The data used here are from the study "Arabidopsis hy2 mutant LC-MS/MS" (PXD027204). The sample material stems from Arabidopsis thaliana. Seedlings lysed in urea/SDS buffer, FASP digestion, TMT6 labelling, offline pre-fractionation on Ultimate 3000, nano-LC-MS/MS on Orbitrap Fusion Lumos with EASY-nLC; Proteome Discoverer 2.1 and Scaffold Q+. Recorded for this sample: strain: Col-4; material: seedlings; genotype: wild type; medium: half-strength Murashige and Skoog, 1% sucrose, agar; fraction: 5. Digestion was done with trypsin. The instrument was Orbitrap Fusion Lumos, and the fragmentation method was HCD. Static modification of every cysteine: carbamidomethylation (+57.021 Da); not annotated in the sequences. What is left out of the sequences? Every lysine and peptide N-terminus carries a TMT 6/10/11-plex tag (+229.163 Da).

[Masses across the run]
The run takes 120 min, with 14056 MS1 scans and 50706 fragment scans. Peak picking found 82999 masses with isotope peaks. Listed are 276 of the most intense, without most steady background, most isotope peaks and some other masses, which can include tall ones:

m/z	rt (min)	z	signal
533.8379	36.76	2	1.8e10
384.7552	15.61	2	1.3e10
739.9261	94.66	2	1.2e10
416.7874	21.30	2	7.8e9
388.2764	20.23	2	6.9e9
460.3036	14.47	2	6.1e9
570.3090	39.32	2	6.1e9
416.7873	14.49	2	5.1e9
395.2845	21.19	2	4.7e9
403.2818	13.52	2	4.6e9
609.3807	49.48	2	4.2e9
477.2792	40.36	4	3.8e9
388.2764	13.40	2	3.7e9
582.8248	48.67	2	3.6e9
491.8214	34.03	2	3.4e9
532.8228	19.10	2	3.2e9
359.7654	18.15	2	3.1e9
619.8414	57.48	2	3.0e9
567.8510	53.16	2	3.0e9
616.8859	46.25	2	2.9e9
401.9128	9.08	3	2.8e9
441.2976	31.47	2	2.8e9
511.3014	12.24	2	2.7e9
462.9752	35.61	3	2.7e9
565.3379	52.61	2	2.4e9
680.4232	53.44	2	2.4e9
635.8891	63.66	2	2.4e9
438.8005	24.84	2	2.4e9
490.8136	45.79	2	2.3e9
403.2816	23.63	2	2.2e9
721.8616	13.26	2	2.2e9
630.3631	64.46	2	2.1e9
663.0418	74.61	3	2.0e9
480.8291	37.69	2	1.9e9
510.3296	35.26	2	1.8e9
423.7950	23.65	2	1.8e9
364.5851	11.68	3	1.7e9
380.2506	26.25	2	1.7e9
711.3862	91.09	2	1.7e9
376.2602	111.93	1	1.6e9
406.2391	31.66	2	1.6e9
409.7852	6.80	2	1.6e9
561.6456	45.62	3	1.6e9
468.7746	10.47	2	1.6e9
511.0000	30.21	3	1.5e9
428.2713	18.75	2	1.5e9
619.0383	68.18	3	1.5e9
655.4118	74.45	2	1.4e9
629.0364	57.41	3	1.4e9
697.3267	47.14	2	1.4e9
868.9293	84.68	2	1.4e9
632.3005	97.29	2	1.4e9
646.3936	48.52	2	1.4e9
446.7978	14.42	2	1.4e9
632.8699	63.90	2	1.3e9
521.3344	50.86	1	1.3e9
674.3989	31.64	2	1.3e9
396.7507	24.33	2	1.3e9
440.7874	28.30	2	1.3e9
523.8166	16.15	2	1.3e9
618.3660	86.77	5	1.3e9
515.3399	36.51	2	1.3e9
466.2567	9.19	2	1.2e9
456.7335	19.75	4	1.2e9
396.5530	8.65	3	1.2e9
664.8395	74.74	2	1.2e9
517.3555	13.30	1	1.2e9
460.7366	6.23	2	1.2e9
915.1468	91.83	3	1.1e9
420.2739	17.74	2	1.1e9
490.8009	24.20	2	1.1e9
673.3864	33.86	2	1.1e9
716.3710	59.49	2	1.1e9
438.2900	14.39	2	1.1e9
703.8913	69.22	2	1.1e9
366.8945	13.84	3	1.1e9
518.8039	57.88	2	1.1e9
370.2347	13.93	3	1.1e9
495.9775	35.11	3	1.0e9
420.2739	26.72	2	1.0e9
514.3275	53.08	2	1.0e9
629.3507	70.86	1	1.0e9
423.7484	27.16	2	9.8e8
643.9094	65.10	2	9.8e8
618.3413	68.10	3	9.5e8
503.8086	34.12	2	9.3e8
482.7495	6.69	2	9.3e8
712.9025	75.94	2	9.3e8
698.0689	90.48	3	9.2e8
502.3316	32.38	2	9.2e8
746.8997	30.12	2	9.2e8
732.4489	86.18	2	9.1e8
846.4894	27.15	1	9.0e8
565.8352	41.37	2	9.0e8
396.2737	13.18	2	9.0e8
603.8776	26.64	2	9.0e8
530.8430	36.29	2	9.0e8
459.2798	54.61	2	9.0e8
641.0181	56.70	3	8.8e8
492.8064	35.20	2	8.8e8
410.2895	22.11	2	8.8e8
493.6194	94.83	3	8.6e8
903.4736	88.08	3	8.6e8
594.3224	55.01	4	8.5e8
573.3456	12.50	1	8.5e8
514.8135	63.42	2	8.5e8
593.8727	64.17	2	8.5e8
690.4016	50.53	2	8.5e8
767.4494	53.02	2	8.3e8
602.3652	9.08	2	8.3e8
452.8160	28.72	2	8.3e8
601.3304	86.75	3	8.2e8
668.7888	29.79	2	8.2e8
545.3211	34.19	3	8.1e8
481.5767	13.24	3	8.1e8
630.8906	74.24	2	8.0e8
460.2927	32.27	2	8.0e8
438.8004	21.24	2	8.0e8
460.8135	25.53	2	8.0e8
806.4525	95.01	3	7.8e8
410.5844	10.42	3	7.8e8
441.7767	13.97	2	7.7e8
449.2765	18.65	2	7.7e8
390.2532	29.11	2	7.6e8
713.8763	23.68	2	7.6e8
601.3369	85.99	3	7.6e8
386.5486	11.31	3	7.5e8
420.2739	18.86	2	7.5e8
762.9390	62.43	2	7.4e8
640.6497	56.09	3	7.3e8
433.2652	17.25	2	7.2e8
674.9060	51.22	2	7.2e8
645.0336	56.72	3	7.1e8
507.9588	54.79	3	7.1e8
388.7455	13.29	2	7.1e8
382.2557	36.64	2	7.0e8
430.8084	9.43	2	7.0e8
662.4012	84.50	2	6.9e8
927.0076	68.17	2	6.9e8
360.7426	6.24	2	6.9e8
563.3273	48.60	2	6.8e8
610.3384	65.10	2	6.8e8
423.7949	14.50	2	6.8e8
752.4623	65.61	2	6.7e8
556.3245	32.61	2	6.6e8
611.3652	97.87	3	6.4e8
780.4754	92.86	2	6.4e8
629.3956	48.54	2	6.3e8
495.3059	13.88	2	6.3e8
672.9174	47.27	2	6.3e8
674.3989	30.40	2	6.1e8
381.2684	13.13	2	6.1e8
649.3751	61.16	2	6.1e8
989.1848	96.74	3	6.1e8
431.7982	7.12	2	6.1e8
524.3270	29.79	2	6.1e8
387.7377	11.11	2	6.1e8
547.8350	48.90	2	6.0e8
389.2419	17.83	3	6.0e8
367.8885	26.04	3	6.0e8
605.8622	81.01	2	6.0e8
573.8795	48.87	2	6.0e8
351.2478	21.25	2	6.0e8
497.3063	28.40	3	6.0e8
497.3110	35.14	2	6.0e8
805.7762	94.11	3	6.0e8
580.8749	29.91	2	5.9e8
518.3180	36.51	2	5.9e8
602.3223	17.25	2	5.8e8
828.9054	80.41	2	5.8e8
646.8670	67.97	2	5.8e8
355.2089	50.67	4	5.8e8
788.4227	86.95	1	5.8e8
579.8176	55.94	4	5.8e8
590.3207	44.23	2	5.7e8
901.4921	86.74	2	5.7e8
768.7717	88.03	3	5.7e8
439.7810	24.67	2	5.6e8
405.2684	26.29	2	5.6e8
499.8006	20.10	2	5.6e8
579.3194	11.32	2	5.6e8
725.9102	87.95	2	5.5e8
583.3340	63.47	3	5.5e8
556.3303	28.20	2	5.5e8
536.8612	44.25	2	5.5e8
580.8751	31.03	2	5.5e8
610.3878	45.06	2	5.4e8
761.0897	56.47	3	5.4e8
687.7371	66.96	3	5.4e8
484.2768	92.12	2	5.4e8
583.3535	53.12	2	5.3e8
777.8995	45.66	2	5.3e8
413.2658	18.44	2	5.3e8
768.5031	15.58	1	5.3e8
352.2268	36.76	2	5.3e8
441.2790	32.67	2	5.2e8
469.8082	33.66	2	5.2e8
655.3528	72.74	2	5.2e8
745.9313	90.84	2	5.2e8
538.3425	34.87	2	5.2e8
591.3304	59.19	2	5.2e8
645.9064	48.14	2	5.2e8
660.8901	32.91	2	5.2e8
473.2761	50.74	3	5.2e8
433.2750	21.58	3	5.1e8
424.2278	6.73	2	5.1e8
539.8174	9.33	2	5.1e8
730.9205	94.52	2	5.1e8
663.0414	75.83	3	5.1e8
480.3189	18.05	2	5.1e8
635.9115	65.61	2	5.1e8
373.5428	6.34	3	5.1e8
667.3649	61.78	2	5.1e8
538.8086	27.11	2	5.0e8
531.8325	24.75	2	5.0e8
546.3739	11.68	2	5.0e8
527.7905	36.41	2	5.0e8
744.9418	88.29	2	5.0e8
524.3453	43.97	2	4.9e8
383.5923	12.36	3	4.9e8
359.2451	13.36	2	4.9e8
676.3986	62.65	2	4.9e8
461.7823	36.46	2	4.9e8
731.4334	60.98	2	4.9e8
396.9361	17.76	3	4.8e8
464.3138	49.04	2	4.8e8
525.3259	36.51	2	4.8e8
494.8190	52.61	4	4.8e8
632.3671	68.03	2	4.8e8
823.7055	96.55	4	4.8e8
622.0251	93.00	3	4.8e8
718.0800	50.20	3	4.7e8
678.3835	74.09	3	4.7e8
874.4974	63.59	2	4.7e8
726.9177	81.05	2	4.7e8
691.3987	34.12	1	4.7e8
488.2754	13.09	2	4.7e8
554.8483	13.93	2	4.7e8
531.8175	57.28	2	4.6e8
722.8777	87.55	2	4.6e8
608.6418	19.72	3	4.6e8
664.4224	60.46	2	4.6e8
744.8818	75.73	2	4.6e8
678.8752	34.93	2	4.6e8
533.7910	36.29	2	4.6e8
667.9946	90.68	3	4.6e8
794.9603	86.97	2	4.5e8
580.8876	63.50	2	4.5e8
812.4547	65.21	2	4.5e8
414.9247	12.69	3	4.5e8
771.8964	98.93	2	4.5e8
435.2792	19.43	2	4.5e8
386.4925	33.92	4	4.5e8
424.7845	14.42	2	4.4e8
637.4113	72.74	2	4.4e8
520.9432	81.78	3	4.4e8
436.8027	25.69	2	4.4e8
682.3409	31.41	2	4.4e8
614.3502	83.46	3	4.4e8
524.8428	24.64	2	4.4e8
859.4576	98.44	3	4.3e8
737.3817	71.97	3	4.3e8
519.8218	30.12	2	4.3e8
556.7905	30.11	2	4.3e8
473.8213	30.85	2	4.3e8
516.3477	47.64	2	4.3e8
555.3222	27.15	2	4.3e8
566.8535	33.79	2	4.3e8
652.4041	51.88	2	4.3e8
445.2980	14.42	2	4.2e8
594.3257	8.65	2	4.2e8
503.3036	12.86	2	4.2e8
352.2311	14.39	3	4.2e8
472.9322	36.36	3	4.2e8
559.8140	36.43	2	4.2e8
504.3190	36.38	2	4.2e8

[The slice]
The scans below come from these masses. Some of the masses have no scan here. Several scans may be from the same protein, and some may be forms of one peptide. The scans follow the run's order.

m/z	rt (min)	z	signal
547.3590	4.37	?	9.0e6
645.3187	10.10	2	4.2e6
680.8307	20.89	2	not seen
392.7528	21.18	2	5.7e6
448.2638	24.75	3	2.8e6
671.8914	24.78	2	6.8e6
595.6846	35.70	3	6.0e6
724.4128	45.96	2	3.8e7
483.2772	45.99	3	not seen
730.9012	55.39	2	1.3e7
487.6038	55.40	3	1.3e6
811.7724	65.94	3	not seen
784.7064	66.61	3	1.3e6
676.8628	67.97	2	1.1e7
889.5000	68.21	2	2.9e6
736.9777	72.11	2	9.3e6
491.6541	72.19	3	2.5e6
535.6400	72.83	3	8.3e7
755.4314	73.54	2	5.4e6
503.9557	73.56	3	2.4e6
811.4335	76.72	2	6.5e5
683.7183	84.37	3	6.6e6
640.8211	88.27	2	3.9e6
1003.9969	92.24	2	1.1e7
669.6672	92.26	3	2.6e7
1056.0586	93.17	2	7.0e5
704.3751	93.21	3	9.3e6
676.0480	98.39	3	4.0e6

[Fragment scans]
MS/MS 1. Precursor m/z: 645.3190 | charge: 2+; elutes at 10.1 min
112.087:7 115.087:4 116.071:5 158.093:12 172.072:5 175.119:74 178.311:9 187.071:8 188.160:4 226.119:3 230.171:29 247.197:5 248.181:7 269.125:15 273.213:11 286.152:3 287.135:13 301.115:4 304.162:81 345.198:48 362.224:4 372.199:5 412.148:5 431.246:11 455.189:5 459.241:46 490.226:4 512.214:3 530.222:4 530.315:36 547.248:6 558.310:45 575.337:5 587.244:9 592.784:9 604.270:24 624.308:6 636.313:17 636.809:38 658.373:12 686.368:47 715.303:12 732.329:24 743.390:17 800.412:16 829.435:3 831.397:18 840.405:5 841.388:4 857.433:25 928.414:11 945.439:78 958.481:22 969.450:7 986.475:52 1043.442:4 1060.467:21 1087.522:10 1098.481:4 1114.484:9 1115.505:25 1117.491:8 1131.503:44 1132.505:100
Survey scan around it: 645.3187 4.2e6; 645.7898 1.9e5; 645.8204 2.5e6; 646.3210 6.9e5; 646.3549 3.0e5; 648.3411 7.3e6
Proposed peptide: DNVQGGGEER
Certainty: confident
Source protein: S5 DRBM domain-containing protein (At1g64880, A0A178WD24)
Explained peaks:
ion	m/z
imm(R-NH3)	112.087
y1-NH3	158.093
internal GGG	172.072
y1	175.119
internal GE	187.071
cleaved tag	230.171
y2-H2O	286.152
y2-NH3	287.135
internal GGGE	301.115
y2	304.162
b1	345.198
a2	431.246
b2	459.241
y4	490.226
y5-NH3	530.222
a3	530.315
y5	547.248
b3	558.310
y6-NH3	587.244
y6	604.270
prec-H2O++	636.313
prec-NH3++	636.809
a4	658.373
b4	686.368
y7-NH3	715.303
y7	732.329
b5	743.390
b6	800.412
a7	829.435
y8	831.397
b7-NH3	840.405
b7	857.433
y9-NH3	928.414
y9	945.439
a8	958.481
b8-NH3	969.450
b8	986.475

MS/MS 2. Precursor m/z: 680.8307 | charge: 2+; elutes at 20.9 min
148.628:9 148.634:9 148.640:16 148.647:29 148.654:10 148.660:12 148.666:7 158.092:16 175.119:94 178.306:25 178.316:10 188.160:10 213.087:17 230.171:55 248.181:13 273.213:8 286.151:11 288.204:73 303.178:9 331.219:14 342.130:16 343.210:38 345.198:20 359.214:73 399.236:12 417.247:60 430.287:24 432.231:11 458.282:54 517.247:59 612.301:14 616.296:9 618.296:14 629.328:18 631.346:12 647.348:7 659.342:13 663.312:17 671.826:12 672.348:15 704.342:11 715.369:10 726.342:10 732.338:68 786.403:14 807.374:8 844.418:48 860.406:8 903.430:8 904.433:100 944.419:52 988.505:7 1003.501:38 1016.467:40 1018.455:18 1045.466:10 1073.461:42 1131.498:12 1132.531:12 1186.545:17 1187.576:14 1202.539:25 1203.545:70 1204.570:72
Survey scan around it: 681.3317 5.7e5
Proposed peptide: DGDTNPDEIR
Certainty: confident
Source protein: Protein PLASTID TRANSCRIPTIONALLY ACTIVE 10 (PTAC10, F4JF21)
Explained peaks:
ion	m/z
y1-NH3	158.092
y1	175.119
internal PD	213.087
cleaved tag	230.171
y2	288.204
internal PDE	342.130
b1	345.198
y3-H2O	399.236
y3	417.247
b3	517.247
y5-NH3	612.301
b4	618.296
y5	629.328
prec-H2O++	671.826
a5	704.342
y6-NH3	726.342
b5	732.338
y7	844.418
b7	944.419
y9	1016.467
a8	1045.466
b8	1073.461
b9	1186.545
Further peaks fit a co-eluting peptide: EVPCATTAQR [z=2] - y2 303.178, b2 458.282, y6 647.348, b4 715.369, b5 786.403, y7 807.374, y8 904.433, b7 988.505, y9 1003.501

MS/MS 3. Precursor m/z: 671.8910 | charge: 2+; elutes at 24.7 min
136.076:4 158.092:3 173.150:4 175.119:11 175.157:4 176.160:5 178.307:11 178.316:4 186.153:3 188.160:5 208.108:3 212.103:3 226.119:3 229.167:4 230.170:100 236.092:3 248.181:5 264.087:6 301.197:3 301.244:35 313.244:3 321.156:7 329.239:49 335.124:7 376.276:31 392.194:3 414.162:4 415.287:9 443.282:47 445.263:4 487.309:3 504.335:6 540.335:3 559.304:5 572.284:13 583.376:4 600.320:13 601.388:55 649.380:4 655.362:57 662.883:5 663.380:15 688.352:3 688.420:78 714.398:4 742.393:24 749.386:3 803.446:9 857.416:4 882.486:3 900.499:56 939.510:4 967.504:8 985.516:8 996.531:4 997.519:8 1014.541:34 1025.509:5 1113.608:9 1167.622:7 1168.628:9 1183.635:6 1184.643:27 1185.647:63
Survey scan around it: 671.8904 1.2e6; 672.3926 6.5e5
Proposed peptide: VNPDSPQK
Certainty: confident
Source protein: 5-formyltetrahydrofolate cyclo-ligase-like protein COG0212 (COG0212, Q9SRE0)
Explained peaks:
ion	m/z
internal NP	212.103
internal PQ	226.119
cleaved tag	230.170
a1	301.244
b1	329.239
y1	376.276
internal NPDS	414.162
a2	415.287
b2	443.282
y2-NH3	487.309
y2	504.335
b3	540.335
y3-H2O	583.376
y3	601.388
b4	655.362
prec-H2O++	662.883
prec-NH3++	663.380
y4	688.420
a5	714.398
b5	742.393
y5	803.446
y6-H2O	882.486
y6	900.499
a7	939.510
b7	967.504
y7-H2O	996.531
y7-NH3	997.519
y7	1014.541

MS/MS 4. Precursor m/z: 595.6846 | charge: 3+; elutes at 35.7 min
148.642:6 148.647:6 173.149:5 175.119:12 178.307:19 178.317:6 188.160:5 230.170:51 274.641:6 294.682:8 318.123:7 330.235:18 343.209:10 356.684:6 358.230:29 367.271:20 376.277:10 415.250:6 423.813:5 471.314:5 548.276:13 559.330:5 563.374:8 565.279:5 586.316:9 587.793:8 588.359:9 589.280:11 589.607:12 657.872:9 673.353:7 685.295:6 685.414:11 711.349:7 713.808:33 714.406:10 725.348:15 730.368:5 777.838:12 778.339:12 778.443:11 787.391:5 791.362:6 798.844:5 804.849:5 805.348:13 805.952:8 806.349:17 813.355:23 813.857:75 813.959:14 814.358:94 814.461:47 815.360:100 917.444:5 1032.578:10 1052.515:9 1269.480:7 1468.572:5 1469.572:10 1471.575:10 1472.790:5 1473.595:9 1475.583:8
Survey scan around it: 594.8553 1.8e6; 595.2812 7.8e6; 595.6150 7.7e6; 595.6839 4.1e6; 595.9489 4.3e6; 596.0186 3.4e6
Proposed peptide: QLYSESDKK
Certainty: probable
Source protein: Protein kinase domain-containing protein (AN1_LOCUS6378, A0A654EQ67)
Explained peaks:
ion	m/z
cleaved tag	230.170
a1	330.235
b1	358.230
y2++	367.271
y1	376.277
b2	471.314
y7++	657.872
y8++	714.406
b7	1052.515
Further peaks fit a co-eluting peptide: TLDGGEDGQPPDK [z=3] - b3 559.330, y3 588.359, y4 685.414, b7 917.444

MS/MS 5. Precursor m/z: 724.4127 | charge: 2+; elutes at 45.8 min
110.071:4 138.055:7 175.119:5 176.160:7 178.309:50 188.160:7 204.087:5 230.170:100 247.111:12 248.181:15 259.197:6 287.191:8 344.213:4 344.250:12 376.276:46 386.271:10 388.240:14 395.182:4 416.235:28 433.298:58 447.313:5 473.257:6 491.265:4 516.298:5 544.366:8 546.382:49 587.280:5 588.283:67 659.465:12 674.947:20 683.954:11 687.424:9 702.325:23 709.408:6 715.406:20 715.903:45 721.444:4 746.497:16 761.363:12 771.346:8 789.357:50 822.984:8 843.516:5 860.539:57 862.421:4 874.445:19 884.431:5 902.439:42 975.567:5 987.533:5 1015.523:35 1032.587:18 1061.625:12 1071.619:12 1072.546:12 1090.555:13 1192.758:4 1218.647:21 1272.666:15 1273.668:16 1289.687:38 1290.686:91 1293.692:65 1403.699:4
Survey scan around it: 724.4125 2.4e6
Proposed peptide: GEGDNSILGK
Certainty: confident
Source protein: Protein RETICULATA, chloroplastic (RE, B9DFK5)
Explained peaks:
ion	m/z
cleaved tag	230.170
a1	259.197
b1	287.191
y1	376.276
a2	388.240
b2	416.235
y2	433.298
b3	473.257
y3	546.382
b4	588.283
y4	659.465
b5	702.325
prec-H2O++	715.406
prec-NH3++	715.903
y5	746.497
a6	761.363
b6-H2O	771.346
b6	789.357
y6-NH3	843.516
y6	860.539
a7	874.445
b7-H2O	884.431
b7	902.439
y7	975.567
a8	987.533
b8	1015.523
y8	1032.587
b9	1072.546

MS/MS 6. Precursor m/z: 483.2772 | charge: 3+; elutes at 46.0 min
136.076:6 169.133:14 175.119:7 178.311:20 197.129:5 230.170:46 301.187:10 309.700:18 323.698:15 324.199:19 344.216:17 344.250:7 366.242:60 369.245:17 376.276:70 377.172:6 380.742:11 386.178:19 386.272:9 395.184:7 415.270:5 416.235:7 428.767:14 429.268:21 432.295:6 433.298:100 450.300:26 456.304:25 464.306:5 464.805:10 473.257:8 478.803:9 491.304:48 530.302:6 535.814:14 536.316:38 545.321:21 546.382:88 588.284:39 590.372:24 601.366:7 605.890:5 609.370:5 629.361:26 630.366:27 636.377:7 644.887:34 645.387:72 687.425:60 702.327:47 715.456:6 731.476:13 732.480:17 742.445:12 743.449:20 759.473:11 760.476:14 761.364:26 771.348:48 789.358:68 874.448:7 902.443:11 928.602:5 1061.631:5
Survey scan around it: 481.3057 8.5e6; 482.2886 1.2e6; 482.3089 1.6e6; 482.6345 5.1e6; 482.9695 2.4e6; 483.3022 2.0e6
The same neutral mass as scan 5, in a different charge state and at about the same time. Shared peaks include scan 5's b3, b4, b5, b6, b7, y1, y2 and y3.
Proposed peptide: GEGDNSILGK
Certainty: confident
Source protein: Protein RETICULATA, chloroplastic (RE, B9DFK5)
Explained peaks:
ion	m/z
cleaved tag	230.170
y1	376.276
b2	416.235
y2	433.298
b3	473.257
y3	546.382
b4	588.284
b5	702.327
a6	761.364
b6-H2O	771.348
b6	789.358
a7	874.448
b7	902.443

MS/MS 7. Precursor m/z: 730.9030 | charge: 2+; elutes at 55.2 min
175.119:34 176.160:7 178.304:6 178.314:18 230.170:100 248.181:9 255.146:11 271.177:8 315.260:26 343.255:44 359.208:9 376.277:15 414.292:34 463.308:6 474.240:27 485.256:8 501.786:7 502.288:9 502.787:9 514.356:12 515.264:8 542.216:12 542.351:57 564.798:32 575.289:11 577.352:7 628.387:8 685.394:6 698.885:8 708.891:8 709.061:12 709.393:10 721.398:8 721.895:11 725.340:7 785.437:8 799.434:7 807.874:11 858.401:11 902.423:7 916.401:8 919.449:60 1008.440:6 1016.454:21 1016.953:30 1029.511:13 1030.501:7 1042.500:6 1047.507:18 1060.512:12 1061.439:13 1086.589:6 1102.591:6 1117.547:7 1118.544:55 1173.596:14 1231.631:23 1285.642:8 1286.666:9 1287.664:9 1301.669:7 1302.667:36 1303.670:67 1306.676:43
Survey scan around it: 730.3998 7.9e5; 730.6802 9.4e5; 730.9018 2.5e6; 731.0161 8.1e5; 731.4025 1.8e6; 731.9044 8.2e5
Proposed peptide: LAQPCCTLIR
Certainty: confident
Source protein: Hydrophobic seed protein domain-containing protein (C24_LOCUS18868, A0A5S9XUT2)
Explained peaks:
ion	m/z
y1	175.119
cleaved tag	230.170
y2-NH3	271.177
a1	315.260
b1	343.255
b2	414.292
a3	514.356
b3	542.351
prec-H2O++	721.895
b5	799.434
y7-NH3	902.423
y7	919.449
b7-H2O	1042.500
y8	1047.507
b7	1060.512
y9	1118.544
b8	1173.596

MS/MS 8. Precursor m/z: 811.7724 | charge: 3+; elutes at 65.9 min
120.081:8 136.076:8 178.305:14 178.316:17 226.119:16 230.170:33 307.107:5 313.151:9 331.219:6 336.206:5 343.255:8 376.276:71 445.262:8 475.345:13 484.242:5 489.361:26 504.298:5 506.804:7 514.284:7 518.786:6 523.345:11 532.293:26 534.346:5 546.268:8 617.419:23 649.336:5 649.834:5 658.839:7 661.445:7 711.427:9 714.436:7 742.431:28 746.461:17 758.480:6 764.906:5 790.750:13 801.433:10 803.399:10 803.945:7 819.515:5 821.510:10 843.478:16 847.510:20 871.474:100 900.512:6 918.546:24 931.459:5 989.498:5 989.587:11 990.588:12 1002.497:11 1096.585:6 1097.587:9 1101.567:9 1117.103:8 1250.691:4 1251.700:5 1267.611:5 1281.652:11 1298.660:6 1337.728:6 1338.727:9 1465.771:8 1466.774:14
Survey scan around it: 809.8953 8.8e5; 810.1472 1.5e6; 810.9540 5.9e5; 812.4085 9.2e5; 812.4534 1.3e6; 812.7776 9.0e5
Proposed peptide: SQSPIEPQSGGFAATEQIK
Certainty: confident
Source protein: Protein RETICULATA, chloroplastic (RE, B9DFK5)
Explained peaks:
ion	m/z
imm(F)	120.081
internal PQ	226.119
cleaved tag	230.170
internal QSP	313.151
y1	376.276
b2	445.262
y2	489.361
a3	504.298
b3-H2O	514.284
b3	532.293
y3	617.419
a5	714.436
b5	742.431
y4	746.461
a6	843.478
y5	847.510
b6	871.474
y6	918.546
y7	989.587
y7 13C	990.588
b8	1096.585
y10	1250.691
y10 13C	1251.700
y11	1337.728
y11 13C	1338.727

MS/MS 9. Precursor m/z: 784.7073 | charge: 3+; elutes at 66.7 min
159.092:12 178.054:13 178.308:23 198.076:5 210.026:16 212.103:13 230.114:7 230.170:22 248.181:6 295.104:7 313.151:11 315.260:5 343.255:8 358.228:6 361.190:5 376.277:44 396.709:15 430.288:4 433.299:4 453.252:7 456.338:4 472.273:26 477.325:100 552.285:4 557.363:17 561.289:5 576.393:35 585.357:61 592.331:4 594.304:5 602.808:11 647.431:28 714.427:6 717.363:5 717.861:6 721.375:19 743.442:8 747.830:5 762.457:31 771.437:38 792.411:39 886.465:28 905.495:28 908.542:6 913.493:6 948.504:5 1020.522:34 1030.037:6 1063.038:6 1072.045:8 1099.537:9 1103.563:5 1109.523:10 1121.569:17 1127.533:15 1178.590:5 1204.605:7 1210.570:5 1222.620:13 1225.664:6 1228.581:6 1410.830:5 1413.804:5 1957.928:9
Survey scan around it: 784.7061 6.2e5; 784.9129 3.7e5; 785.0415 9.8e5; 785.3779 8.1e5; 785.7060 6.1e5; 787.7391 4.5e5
Proposed peptide: unknown

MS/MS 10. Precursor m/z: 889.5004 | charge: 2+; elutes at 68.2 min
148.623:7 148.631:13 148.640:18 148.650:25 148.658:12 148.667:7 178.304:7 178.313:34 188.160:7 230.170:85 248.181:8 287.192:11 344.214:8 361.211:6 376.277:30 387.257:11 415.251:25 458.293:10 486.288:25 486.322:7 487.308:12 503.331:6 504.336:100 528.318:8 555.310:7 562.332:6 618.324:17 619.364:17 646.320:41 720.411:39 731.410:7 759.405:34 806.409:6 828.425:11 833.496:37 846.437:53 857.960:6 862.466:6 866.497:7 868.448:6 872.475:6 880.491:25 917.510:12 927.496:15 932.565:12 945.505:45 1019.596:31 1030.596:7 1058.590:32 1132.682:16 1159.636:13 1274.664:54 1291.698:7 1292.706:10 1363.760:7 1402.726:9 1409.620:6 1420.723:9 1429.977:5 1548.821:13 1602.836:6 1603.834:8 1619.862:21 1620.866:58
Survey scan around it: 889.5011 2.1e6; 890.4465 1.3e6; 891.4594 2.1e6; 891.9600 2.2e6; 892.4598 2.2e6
Proposed peptide: GGAACLSVLTDQK
Certainty: confident
Source protein: Indole-3-glycerol phosphate synthase, chloroplastic (IGPS, P49572)
Explained peaks:
ion	m/z
cleaved tag	230.170
b1	287.192
b2	344.214
y1	376.277
a3	387.257
b3	415.251
a4	458.293
b4	486.288
y2-H2O	486.322
y2-NH3	487.308
y2	504.336
a5	618.324
y3	619.364
b5	646.320
y4	720.411
a6	731.410
b6	759.405
b7-H2O	828.425
y5	833.496
b7	846.437
prec-H2O++	880.491
a8	917.510
b8-H2O	927.496
y6	932.565
b8	945.505
y7	1019.596
a9	1030.596
b9	1058.590
y8	1132.682
b10	1159.636
b11	1274.664
y9	1292.706
y10	1363.760
b12	1402.726

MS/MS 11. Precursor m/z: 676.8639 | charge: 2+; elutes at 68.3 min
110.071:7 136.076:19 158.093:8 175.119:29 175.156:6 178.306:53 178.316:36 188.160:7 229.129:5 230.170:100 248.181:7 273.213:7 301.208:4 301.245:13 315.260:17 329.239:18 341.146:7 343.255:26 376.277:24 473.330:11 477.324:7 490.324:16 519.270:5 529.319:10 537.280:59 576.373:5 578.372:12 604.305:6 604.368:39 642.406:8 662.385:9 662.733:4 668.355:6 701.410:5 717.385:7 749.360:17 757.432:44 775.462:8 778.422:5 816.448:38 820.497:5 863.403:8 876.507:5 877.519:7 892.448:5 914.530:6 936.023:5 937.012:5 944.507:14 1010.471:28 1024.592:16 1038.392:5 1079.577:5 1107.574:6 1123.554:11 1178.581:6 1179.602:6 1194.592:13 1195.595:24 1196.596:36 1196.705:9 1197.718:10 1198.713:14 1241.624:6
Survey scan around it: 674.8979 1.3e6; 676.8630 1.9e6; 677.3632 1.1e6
Proposed peptide: LFNPDQYAR
Certainty: confident
Source protein: GDSL esterase/lipase At4g30140 (At4g30140, Q9SZW7)
Explained peaks:
ion	m/z
imm(Y)	136.076
y1-NH3	158.093
y1	175.119
y2-NH3	229.129
cleaved tag	230.170
a1	315.260
internal PDQ	341.146
b1	343.255
b2	490.324
y4-H2O	519.270
y4	537.280
a3	576.373
b3	604.368
prec-NH3++	668.355
y6	749.360
b5	816.448
y7	863.403
b6	944.507
y8	1010.471
a7	1079.577
b7	1107.574

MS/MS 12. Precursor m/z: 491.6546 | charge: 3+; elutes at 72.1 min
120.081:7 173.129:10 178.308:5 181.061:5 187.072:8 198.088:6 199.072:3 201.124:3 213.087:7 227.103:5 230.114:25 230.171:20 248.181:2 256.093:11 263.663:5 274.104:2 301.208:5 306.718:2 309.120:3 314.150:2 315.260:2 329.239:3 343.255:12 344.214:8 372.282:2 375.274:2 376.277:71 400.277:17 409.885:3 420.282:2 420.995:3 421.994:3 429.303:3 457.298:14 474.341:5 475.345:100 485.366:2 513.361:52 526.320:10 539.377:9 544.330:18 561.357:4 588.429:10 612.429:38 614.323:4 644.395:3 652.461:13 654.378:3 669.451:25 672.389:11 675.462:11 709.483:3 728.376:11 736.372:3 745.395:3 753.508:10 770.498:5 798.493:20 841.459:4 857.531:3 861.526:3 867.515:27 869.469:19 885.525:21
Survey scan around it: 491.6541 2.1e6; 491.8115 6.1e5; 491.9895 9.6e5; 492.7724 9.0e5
Proposed peptide: AVLVGESIVK
Certainty: confident
Source protein: Indole-3-glycerol phosphate synthase, chloroplastic (IGPS, P49572)
Explained peaks:
ion	m/z
internal SI-CO	173.129
internal GE	187.072
internal SI	201.124
cleaved tag	230.171
internal GES-H2O	256.093
internal GES	274.104
b1	301.208
a2	372.282
y1	376.277
b2	400.277
y2	475.345
a3	485.366
b3	513.361
y3	588.429
b4	612.429
b5	669.451
y4	675.462
a6	770.498
b6	798.493
a7	857.531
y6	861.526
b7-H2O	867.515
b7	885.525

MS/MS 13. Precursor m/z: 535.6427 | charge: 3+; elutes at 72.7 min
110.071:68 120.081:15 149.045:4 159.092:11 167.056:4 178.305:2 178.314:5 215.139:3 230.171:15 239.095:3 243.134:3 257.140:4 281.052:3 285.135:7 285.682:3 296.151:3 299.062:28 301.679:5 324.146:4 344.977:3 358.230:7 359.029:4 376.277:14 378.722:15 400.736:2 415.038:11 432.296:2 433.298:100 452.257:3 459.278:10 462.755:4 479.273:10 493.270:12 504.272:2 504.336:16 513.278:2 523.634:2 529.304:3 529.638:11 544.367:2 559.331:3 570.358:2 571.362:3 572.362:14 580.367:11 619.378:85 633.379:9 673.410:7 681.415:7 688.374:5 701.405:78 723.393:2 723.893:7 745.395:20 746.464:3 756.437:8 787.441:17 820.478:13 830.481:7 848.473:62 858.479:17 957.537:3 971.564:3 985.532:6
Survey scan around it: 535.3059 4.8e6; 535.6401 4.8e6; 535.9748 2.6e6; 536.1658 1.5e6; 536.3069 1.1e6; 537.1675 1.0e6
Proposed peptide: QTLEFHWGK selected as M+1
Certainty: probable
Source protein: Superoxide dismutase [Fe] 1, chloroplastic (FSD1, P21276)
Explained peaks:
ion	m/z
imm(H)	110.071
imm(F)	120.081
imm(W)	159.092
internal TL	215.139
cleaved tag	230.171
internal LE	243.134
internal FH-CO	257.140
internal FH	285.135
internal HW-CO	296.151
y3-NH3++	301.679
internal HW	324.146
b1	358.230
y1	376.277
y4++	378.722
y2	433.298
y5++	452.257
b2	459.278
b6++	493.270
prec-H2O+++	529.304
prec-H2O+++ 13C	529.638
a3	544.367
b3	572.362
y3	619.378
a4	673.410
b4	701.405
y4	756.437
a5	820.478
b5	848.473
a6	957.537
b6	985.532
Further peaks fit a co-eluting peptide: LSELDHTFGK [z=3] - b3 559.331, y3 580.367, y4 681.415, b5 787.441

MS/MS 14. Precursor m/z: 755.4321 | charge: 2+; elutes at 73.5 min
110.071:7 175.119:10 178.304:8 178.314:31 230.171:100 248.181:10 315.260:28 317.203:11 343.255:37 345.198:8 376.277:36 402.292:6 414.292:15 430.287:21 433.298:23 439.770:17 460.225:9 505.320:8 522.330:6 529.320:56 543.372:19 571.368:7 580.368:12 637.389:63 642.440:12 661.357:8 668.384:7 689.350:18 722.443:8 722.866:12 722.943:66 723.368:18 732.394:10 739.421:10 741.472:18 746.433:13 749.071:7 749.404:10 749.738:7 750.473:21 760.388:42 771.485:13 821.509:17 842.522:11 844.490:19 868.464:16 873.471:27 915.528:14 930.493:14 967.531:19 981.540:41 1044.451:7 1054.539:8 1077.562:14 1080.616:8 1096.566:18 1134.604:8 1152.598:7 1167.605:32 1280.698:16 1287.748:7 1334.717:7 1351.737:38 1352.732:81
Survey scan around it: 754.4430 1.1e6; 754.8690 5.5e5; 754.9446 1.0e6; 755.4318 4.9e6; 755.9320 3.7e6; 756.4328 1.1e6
Proposed peptide: LADCAIGFGK
Certainty: confident
Source protein: Probable pectate lyase 5 (At1g67750, Q9FXD8) (or a close relative)
Explained peaks:
ion	m/z
cleaved tag	230.171
a1	315.260
b1	343.255
y1	376.277
b2	414.292
y2	433.298
b3	529.320
y3	580.368
y4	637.389
a4	661.357
b4	689.350
a5	732.394
y5	750.473
b5	760.388
y6	821.509
b6	873.471
b7	930.493
y7	981.540
b8	1077.562
y8	1096.566
y9	1167.605

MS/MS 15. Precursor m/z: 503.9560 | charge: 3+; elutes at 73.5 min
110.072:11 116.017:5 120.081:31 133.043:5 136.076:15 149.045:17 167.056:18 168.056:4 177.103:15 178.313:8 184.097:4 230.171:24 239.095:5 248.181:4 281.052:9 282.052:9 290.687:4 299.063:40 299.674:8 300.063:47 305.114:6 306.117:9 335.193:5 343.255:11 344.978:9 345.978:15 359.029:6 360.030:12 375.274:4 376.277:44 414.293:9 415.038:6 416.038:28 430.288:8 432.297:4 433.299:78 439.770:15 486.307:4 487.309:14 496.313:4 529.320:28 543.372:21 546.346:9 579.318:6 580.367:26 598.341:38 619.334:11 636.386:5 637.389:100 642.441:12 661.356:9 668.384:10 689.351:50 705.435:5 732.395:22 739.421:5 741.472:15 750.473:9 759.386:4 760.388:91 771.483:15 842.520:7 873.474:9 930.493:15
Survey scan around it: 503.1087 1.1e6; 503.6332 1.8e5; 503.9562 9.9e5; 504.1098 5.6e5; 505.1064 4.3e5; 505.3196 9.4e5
Same neutral mass as scan 14, in a different charge state and at about the same time. Recurring here: that scan's b5, b6, b7, y1, y2, y3, y4 and y5.
Proposed peptide: LADCAIGFGK
Certainty: confident
Source protein: Probable pectate lyase 5 (At1g67750, Q9FXD8) (or a close relative)
Explained peaks:
ion	m/z
imm(F)	120.081
imm(C(cam))	133.043
cleaved tag	230.171
y3++	290.687
b1	343.255
y1	376.277
b2	414.293
y2	433.299
b3	529.320
y3	580.367
y4	637.389
a4	661.356
b4	689.351
a5	732.395
y5	750.473
b5	760.388
b6	873.474
b7	930.493

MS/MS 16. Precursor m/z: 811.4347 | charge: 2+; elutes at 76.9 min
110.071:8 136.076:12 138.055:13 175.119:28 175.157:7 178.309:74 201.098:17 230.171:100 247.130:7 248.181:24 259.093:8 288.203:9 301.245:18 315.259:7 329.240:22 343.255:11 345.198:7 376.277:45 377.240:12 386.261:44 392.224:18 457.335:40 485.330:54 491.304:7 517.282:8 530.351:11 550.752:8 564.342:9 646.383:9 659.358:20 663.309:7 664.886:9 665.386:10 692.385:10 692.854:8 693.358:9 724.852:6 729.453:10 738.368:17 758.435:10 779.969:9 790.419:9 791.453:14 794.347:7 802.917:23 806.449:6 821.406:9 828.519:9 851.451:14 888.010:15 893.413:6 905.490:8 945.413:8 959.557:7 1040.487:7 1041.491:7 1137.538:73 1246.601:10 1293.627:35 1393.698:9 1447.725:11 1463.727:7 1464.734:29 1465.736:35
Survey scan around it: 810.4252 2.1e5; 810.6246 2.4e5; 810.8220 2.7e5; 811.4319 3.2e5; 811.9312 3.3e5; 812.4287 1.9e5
Proposed peptide: VGVPFVMGTTGGDR
Certainty: confident
Source protein: 4-hydroxy-tetrahydrodipicolinate reductase 1, chloroplastic (DAPB1, O80574) (or a close relative)
Explained peaks:
ion	m/z
y1	175.119
cleaved tag	230.171
a1	301.245
b1	329.240
b2	386.261
a3	457.335
b3	485.330
y7	663.309
b5	729.453
y8	794.347
prec-NH3++	802.917
b6	828.519
y9	893.413
b7	959.557
y10	1040.487
y10 13C	1041.491
y11	1137.538
y13	1293.627

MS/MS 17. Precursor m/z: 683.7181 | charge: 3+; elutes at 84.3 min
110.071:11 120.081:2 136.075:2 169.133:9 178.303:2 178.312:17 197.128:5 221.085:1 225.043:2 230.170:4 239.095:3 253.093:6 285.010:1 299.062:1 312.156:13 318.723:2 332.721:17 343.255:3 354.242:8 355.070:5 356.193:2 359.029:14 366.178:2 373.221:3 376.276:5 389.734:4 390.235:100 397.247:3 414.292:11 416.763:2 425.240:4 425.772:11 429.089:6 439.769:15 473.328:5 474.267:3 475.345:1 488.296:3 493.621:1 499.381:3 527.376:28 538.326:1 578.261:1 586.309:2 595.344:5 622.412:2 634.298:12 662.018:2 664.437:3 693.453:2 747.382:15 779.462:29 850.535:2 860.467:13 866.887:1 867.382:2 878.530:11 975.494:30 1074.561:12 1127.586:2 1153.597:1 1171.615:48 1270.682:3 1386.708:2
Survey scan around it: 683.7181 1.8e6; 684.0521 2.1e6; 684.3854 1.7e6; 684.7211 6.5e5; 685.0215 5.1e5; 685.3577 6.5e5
Proposed peptide: LAIHDVPVDIICTPTR
Certainty: confident
Source protein: 5-formyltetrahydrofolate cyclo-ligase-like protein COG0212 (COG0212, Q9SRE0)
Explained peaks:
ion	m/z
imm(H)	110.071
internal VP-CO	169.133
internal VP	197.128
cleaved tag	230.170
internal HD	253.093
internal DVP	312.156
b4++	332.721
b1	343.255
y3-NH3	356.193
internal IHD	366.178
y3	373.221
b5++	390.235
b2	414.292
internal PVDI	425.240
b6++	439.769
y4	474.267
b7++	488.296
a3	499.381
b3	527.376
internal PVDII	538.326
y10++	586.309
b9++	595.344
y5	634.298
b4	664.437
y6	747.382
b5	779.462
a6	850.535
y7	860.467
b6	878.530
y8	975.494
y9	1074.561
y10-H2O	1153.597
y10	1171.615
y11	1270.682

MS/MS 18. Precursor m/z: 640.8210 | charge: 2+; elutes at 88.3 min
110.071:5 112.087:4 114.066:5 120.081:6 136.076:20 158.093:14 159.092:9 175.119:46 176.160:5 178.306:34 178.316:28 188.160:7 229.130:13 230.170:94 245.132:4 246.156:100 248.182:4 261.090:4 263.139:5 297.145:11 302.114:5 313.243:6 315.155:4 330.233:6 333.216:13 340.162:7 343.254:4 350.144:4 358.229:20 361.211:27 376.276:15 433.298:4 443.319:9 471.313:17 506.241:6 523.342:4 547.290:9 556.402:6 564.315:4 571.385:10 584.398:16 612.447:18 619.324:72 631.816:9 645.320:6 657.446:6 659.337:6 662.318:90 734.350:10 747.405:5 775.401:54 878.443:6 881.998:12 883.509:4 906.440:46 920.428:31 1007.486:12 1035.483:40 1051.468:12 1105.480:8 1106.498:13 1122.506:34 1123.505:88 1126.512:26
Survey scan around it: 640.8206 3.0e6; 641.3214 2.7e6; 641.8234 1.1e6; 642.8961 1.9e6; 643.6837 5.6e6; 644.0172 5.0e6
Proposed peptide: MWDLMEAR
Certainty: confident
Source protein: 5-formyltetrahydrofolate cyclo-ligase-like protein COG0212 (COG0212, Q9SRE0)
Explained peaks:
ion	m/z
imm(R-NH3)	112.087
y1-NH3	158.093
imm(W)	159.092
y1	175.119
y2-NH3	229.130
cleaved tag	230.170
internal LM	245.132
y2	246.156
internal ME	261.090
internal WD	302.114
a1	333.216
b1	361.211
y4	506.241
b2	547.290
y5	619.324
prec-H2O++	631.816
b3	662.318
y6	734.350
a4	747.405
b4	775.401
a5	878.443
b5	906.440
y7	920.428
a6	1007.486
b6	1035.483

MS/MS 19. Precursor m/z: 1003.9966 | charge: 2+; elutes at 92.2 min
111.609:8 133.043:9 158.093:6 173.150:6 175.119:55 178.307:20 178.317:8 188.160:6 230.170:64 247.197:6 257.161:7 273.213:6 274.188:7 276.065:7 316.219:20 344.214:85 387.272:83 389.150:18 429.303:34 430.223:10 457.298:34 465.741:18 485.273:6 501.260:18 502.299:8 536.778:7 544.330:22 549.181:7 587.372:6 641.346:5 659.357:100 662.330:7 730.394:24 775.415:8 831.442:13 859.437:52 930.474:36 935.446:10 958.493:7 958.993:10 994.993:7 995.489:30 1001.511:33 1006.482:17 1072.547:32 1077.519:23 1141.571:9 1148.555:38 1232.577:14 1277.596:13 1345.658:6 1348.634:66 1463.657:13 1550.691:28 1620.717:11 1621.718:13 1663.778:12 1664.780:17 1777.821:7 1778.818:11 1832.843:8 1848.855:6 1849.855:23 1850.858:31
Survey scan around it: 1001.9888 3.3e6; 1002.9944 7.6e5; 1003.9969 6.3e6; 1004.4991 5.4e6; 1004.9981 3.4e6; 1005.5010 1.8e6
Proposed peptide: NLSDAEAAACLCDLVR
Certainty: confident
Source protein: Hydrophobic seed protein domain-containing protein (C24_LOCUS18868, A0A5S9XUT2)
Explained peaks:
ion	m/z
imm(C(cam))	133.043
y1-NH3	158.093
y1	175.119
cleaved tag	230.170
y2-NH3	257.161
y2	274.188
internal CD	276.065
a1	316.219
b1	344.214
y3	387.272
internal LCD	389.150
a2	429.303
b2	457.298
y4-NH3	485.273
y4	502.299
b3	544.330
internal CLCD	549.181
b4-H2O	641.346
b4	659.357
y5	662.330
b5	730.394
y6	775.415
a6	831.442
b6	859.437
b7	930.474
y7	935.446
prec-H2O++	994.993
prec-NH3++	995.489
b8	1001.511
y8	1006.482
b9	1072.547
y9	1077.519
y10	1148.555
b10	1232.577
y11	1277.596
b11	1345.658
y12	1348.634
y13	1463.657
y14	1550.691
b13	1620.717
b13 13C	1621.718
y15	1663.778
y15 13C	1664.780

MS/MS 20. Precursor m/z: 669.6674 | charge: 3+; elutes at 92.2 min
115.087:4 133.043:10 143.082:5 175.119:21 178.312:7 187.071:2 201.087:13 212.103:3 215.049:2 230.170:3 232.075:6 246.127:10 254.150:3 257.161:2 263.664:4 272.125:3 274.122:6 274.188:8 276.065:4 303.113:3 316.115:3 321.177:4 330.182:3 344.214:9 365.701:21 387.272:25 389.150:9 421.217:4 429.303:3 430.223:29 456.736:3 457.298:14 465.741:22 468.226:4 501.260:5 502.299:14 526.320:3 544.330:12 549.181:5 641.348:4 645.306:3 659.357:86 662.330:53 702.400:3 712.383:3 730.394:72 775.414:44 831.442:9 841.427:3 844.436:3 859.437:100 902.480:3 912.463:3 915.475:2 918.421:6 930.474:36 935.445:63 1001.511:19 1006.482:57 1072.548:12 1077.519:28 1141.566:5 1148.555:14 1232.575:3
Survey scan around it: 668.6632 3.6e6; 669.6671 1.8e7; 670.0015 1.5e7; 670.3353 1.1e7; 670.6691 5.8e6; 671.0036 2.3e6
Same neutral mass as scan 19, in a different charge state and at about the same time. The peaks in common include that scan's y3, y4, y5, y6, y7, y8, y9 and y10.
Proposed peptide: NLSDAEAAACLCDLVR
Certainty: confident
Source protein: Hydrophobic seed protein domain-containing protein (C24_LOCUS18868, A0A5S9XUT2)
Explained peaks:
ion	m/z
internal AA-CO	115.087
imm(C(cam))	133.043
internal AA	143.082
y1	175.119
internal DA	187.071
internal AE	201.087
cleaved tag	230.170
internal AC	232.075
internal CL-CO	246.127
y2-NH3	257.161
internal AEA	272.125
internal CL	274.122
y2	274.188
internal CD	276.065
internal AAC	303.113
internal DAE	316.115
b1	344.214
y3	387.272
internal LCD	389.150
a2	429.303
b2	457.298
y7++	468.226
y4	502.299
b3-H2O	526.320
b3	544.330
internal CLCD	549.181
b4-H2O	641.348
y5-NH3	645.306
b4	659.357
y5	662.330
a5	702.400
b5-H2O	712.383
b5	730.394
y6	775.414
a6	831.442
b6-H2O	841.427
b6	859.437
a7	902.480
b7-H2O	912.463
y7-NH3	918.421
b7	930.474
y7	935.445
b8	1001.511
y8	1006.482
b9	1072.548
y9	1077.519
y10	1148.555
b10	1232.575

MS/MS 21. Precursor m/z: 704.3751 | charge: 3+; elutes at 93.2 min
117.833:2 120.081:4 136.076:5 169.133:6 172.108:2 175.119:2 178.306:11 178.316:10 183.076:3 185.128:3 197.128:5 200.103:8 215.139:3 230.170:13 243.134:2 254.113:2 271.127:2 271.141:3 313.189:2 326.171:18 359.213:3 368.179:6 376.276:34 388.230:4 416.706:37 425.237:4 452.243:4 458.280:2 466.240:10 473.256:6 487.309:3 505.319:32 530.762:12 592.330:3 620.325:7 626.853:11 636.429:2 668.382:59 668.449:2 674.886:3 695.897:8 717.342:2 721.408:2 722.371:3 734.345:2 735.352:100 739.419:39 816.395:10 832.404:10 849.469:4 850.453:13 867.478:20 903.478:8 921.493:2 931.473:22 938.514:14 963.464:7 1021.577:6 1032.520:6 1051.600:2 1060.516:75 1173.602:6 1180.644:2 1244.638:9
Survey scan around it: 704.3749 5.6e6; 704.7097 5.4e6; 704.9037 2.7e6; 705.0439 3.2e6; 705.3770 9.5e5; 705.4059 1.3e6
Proposed peptide: ENFDPVEIAQAYEK
Certainty: confident
Source protein: Indole-3-glycerol phosphate synthase, chloroplastic (IGPS, P49572)
Explained peaks:
ion	m/z
imm(F)	120.081
imm(Y)	136.076
internal PV-CO	169.133
internal AQ-CO	172.108
internal IA	185.128
internal PV	197.128
internal AQ	200.103
internal EI-CO	215.139
cleaved tag	230.170
internal EI	243.134
internal AQA	271.141
internal IAQ	313.189
internal PVE	326.171
b1	359.213
y1	376.276
y5-H2O++	425.237
b2	473.256
y2-H2O	487.309
y2	505.319
a3	592.330
b3	620.325
y3	668.382
b4-H2O	717.342
y4-H2O	721.408
b4	735.352
y4	739.419
b5	832.404
y5-H2O	849.469
y5-NH3	850.453
y5	867.478
a6	903.478
y6-NH3	921.493
b6	931.473
y6	938.514
a7	1032.520
y7	1051.600
b7	1060.516
b8	1173.602
y8	1180.644
b9	1244.638

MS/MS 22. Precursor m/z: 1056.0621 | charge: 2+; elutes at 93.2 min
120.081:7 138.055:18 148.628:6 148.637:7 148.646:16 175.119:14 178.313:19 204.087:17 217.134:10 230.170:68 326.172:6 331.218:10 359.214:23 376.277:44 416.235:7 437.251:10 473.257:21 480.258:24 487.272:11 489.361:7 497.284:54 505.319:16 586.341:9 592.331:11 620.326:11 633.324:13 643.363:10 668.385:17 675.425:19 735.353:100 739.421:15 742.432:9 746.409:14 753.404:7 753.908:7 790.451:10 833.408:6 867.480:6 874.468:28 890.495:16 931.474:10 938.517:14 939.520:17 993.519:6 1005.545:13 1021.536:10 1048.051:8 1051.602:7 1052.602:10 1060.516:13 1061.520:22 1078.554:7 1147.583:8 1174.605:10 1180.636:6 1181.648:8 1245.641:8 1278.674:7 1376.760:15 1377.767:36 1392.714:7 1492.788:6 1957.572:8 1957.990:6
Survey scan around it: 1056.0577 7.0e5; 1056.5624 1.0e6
The same neutral mass as scan 21, at another charge and at about the same time. Shared peaks include that scan's y1, y2, y3, y4, y5, y6, y7 and y8.
Proposed peptide: ENFDPVEIAQAYEK
Certainty: confident
Source protein: Indole-3-glycerol phosphate synthase, chloroplastic (IGPS, P49572)
Explained peaks:
ion	m/z
imm(F)	120.081
cleaved tag	230.170
internal PVE	326.172
a1	331.218
b1	359.214
y1	376.277
b2	473.257
y2	505.319
a3	592.331
b3	620.326
y3	668.385
b4	735.353
y4	739.421
y5	867.480
b6	931.474
y6	938.517
y7	1051.602
b7	1060.516
y8	1180.636
y8 13C	1181.648
y10	1376.760

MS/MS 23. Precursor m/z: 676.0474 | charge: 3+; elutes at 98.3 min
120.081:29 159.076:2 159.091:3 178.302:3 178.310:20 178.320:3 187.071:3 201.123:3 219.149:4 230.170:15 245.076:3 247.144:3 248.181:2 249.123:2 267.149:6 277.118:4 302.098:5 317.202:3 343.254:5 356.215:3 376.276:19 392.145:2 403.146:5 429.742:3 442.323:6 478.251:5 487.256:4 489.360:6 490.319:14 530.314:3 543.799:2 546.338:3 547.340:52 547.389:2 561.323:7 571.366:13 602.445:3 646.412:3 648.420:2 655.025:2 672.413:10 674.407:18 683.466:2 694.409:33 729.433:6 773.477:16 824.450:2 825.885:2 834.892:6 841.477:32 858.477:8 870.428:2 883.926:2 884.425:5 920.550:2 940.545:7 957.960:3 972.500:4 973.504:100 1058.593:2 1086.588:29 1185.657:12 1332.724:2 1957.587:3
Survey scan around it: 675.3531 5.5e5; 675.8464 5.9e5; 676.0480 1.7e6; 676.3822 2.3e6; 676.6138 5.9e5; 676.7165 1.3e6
Proposed peptide: IVETGEDIVFFGNK
Certainty: confident
Source protein: Protein kinase domain-containing protein (AN1_LOCUS6378, A0A654EQ67)
Explained peaks:
ion	m/z
imm(F)	120.081
internal TG	159.076
internal GE	187.071
internal VF-CO	219.149
cleaved tag	230.170
internal ED	245.076
internal VF	247.144
internal GED	302.098
b1	343.254
y1	376.276
internal TGED	403.146
b2	442.323
y2	490.319
y3-NH3	530.314
y3	547.340
b3	571.366
b4	672.413
y4	694.409
b5	729.433
y5-NH3	824.450
y5	841.477
b6	858.477
y6	940.545
b7	973.504
a8	1058.593
b8	1086.588
b9	1185.657
b10	1332.724

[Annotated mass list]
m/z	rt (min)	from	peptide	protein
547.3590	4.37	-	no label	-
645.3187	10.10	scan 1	DNVQGGGEER	S5 DRBM domain-containing protein (A0A178WD24)
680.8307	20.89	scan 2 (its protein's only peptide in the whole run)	DGDTNPDEIR	PTAC10 (rests on one peptide)
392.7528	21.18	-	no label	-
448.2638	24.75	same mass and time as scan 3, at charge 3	VNPDSPQK	COG0212
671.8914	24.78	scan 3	VNPDSPQK	COG0212
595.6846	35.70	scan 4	QLYSESDKK	Protein kinase domain-containing protein (A0A654EQ67)
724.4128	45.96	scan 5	GEGDNSILGK	RE
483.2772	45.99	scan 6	GEGDNSILGK	RE
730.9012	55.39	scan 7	LAQPCCTLIR	Hydrophobic seed protein domain-containing protein (A0A5S9XUT2)
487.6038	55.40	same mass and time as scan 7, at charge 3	LAQPCCTLIR	Hydrophobic seed protein domain-containing protein (A0A5S9XUT2)
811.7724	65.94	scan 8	SQSPIEPQSGGFAATEQIK	RE
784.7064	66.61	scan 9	no label	-
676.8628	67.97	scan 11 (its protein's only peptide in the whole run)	LFNPDQYAR	At4g30140 (rests on one peptide)
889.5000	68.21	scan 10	GGAACLSVLTDQK	IGPS
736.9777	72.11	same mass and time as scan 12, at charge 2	AVLVGESIVK	IGPS
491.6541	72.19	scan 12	AVLVGESIVK	IGPS
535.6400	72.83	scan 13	QTLEFHWGK selected as M+1	FSD1
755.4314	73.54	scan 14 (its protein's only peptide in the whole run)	LADCAIGFGK	At1g67750 (or a close relative) (rests on one peptide)
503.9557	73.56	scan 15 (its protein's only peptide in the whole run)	LADCAIGFGK	At1g67750 (or a close relative) (rests on one peptide)
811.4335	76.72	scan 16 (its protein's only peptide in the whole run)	VGVPFVMGTTGGDR	DAPB1 (or a close relative) (rests on one peptide)
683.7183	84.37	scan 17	LAIHDVPVDIICTPTR	COG0212
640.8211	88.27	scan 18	MWDLMEAR	COG0212
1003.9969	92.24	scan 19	NLSDAEAAACLCDLVR	Hydrophobic seed protein domain-containing protein (A0A5S9XUT2)
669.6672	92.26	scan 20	NLSDAEAAACLCDLVR	Hydrophobic seed protein domain-containing protein (A0A5S9XUT2)
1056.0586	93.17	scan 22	ENFDPVEIAQAYEK	IGPS
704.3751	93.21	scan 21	ENFDPVEIAQAYEK	IGPS
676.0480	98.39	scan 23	IVETGEDIVFFGNK	Protein kinase domain-containing protein (A0A654EQ67)

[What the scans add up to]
- Scans 3, 17 and 18: 3 peptides of 5-formyltetrahydrofolate cyclo-ligase-like protein COG0212 (COG0212, Q9SRE0). These scans cover residues 99-106, 146-153 and 277-292 of its 354 residues.
- Scans 4 and 23: 2 peptides of Protein kinase domain-containing protein (AN1_LOCUS6378, A0A654EQ67). These scans cover residues 175-188 and 641-649 of its 1169 residues.
- Scans 5, 6 and 8: 2 peptides of Protein RETICULATA, chloroplastic (RE, B9DFK5). These scans cover residues 63-91 of its 432 residues.
- Scans 7, 19 and 20: 2 peptides of Hydrophobic seed protein domain-containing protein (C24_LOCUS18868, A0A5S9XUT2). These scans cover residues 610-635 of its 663 residues.
- Scans 10, 12, 21 and 22: 3 peptides of Indole-3-glycerol phosphate synthase, chloroplastic (IGPS, P49572). These scans cover residues 198-224 and 374-383 of its 402 residues.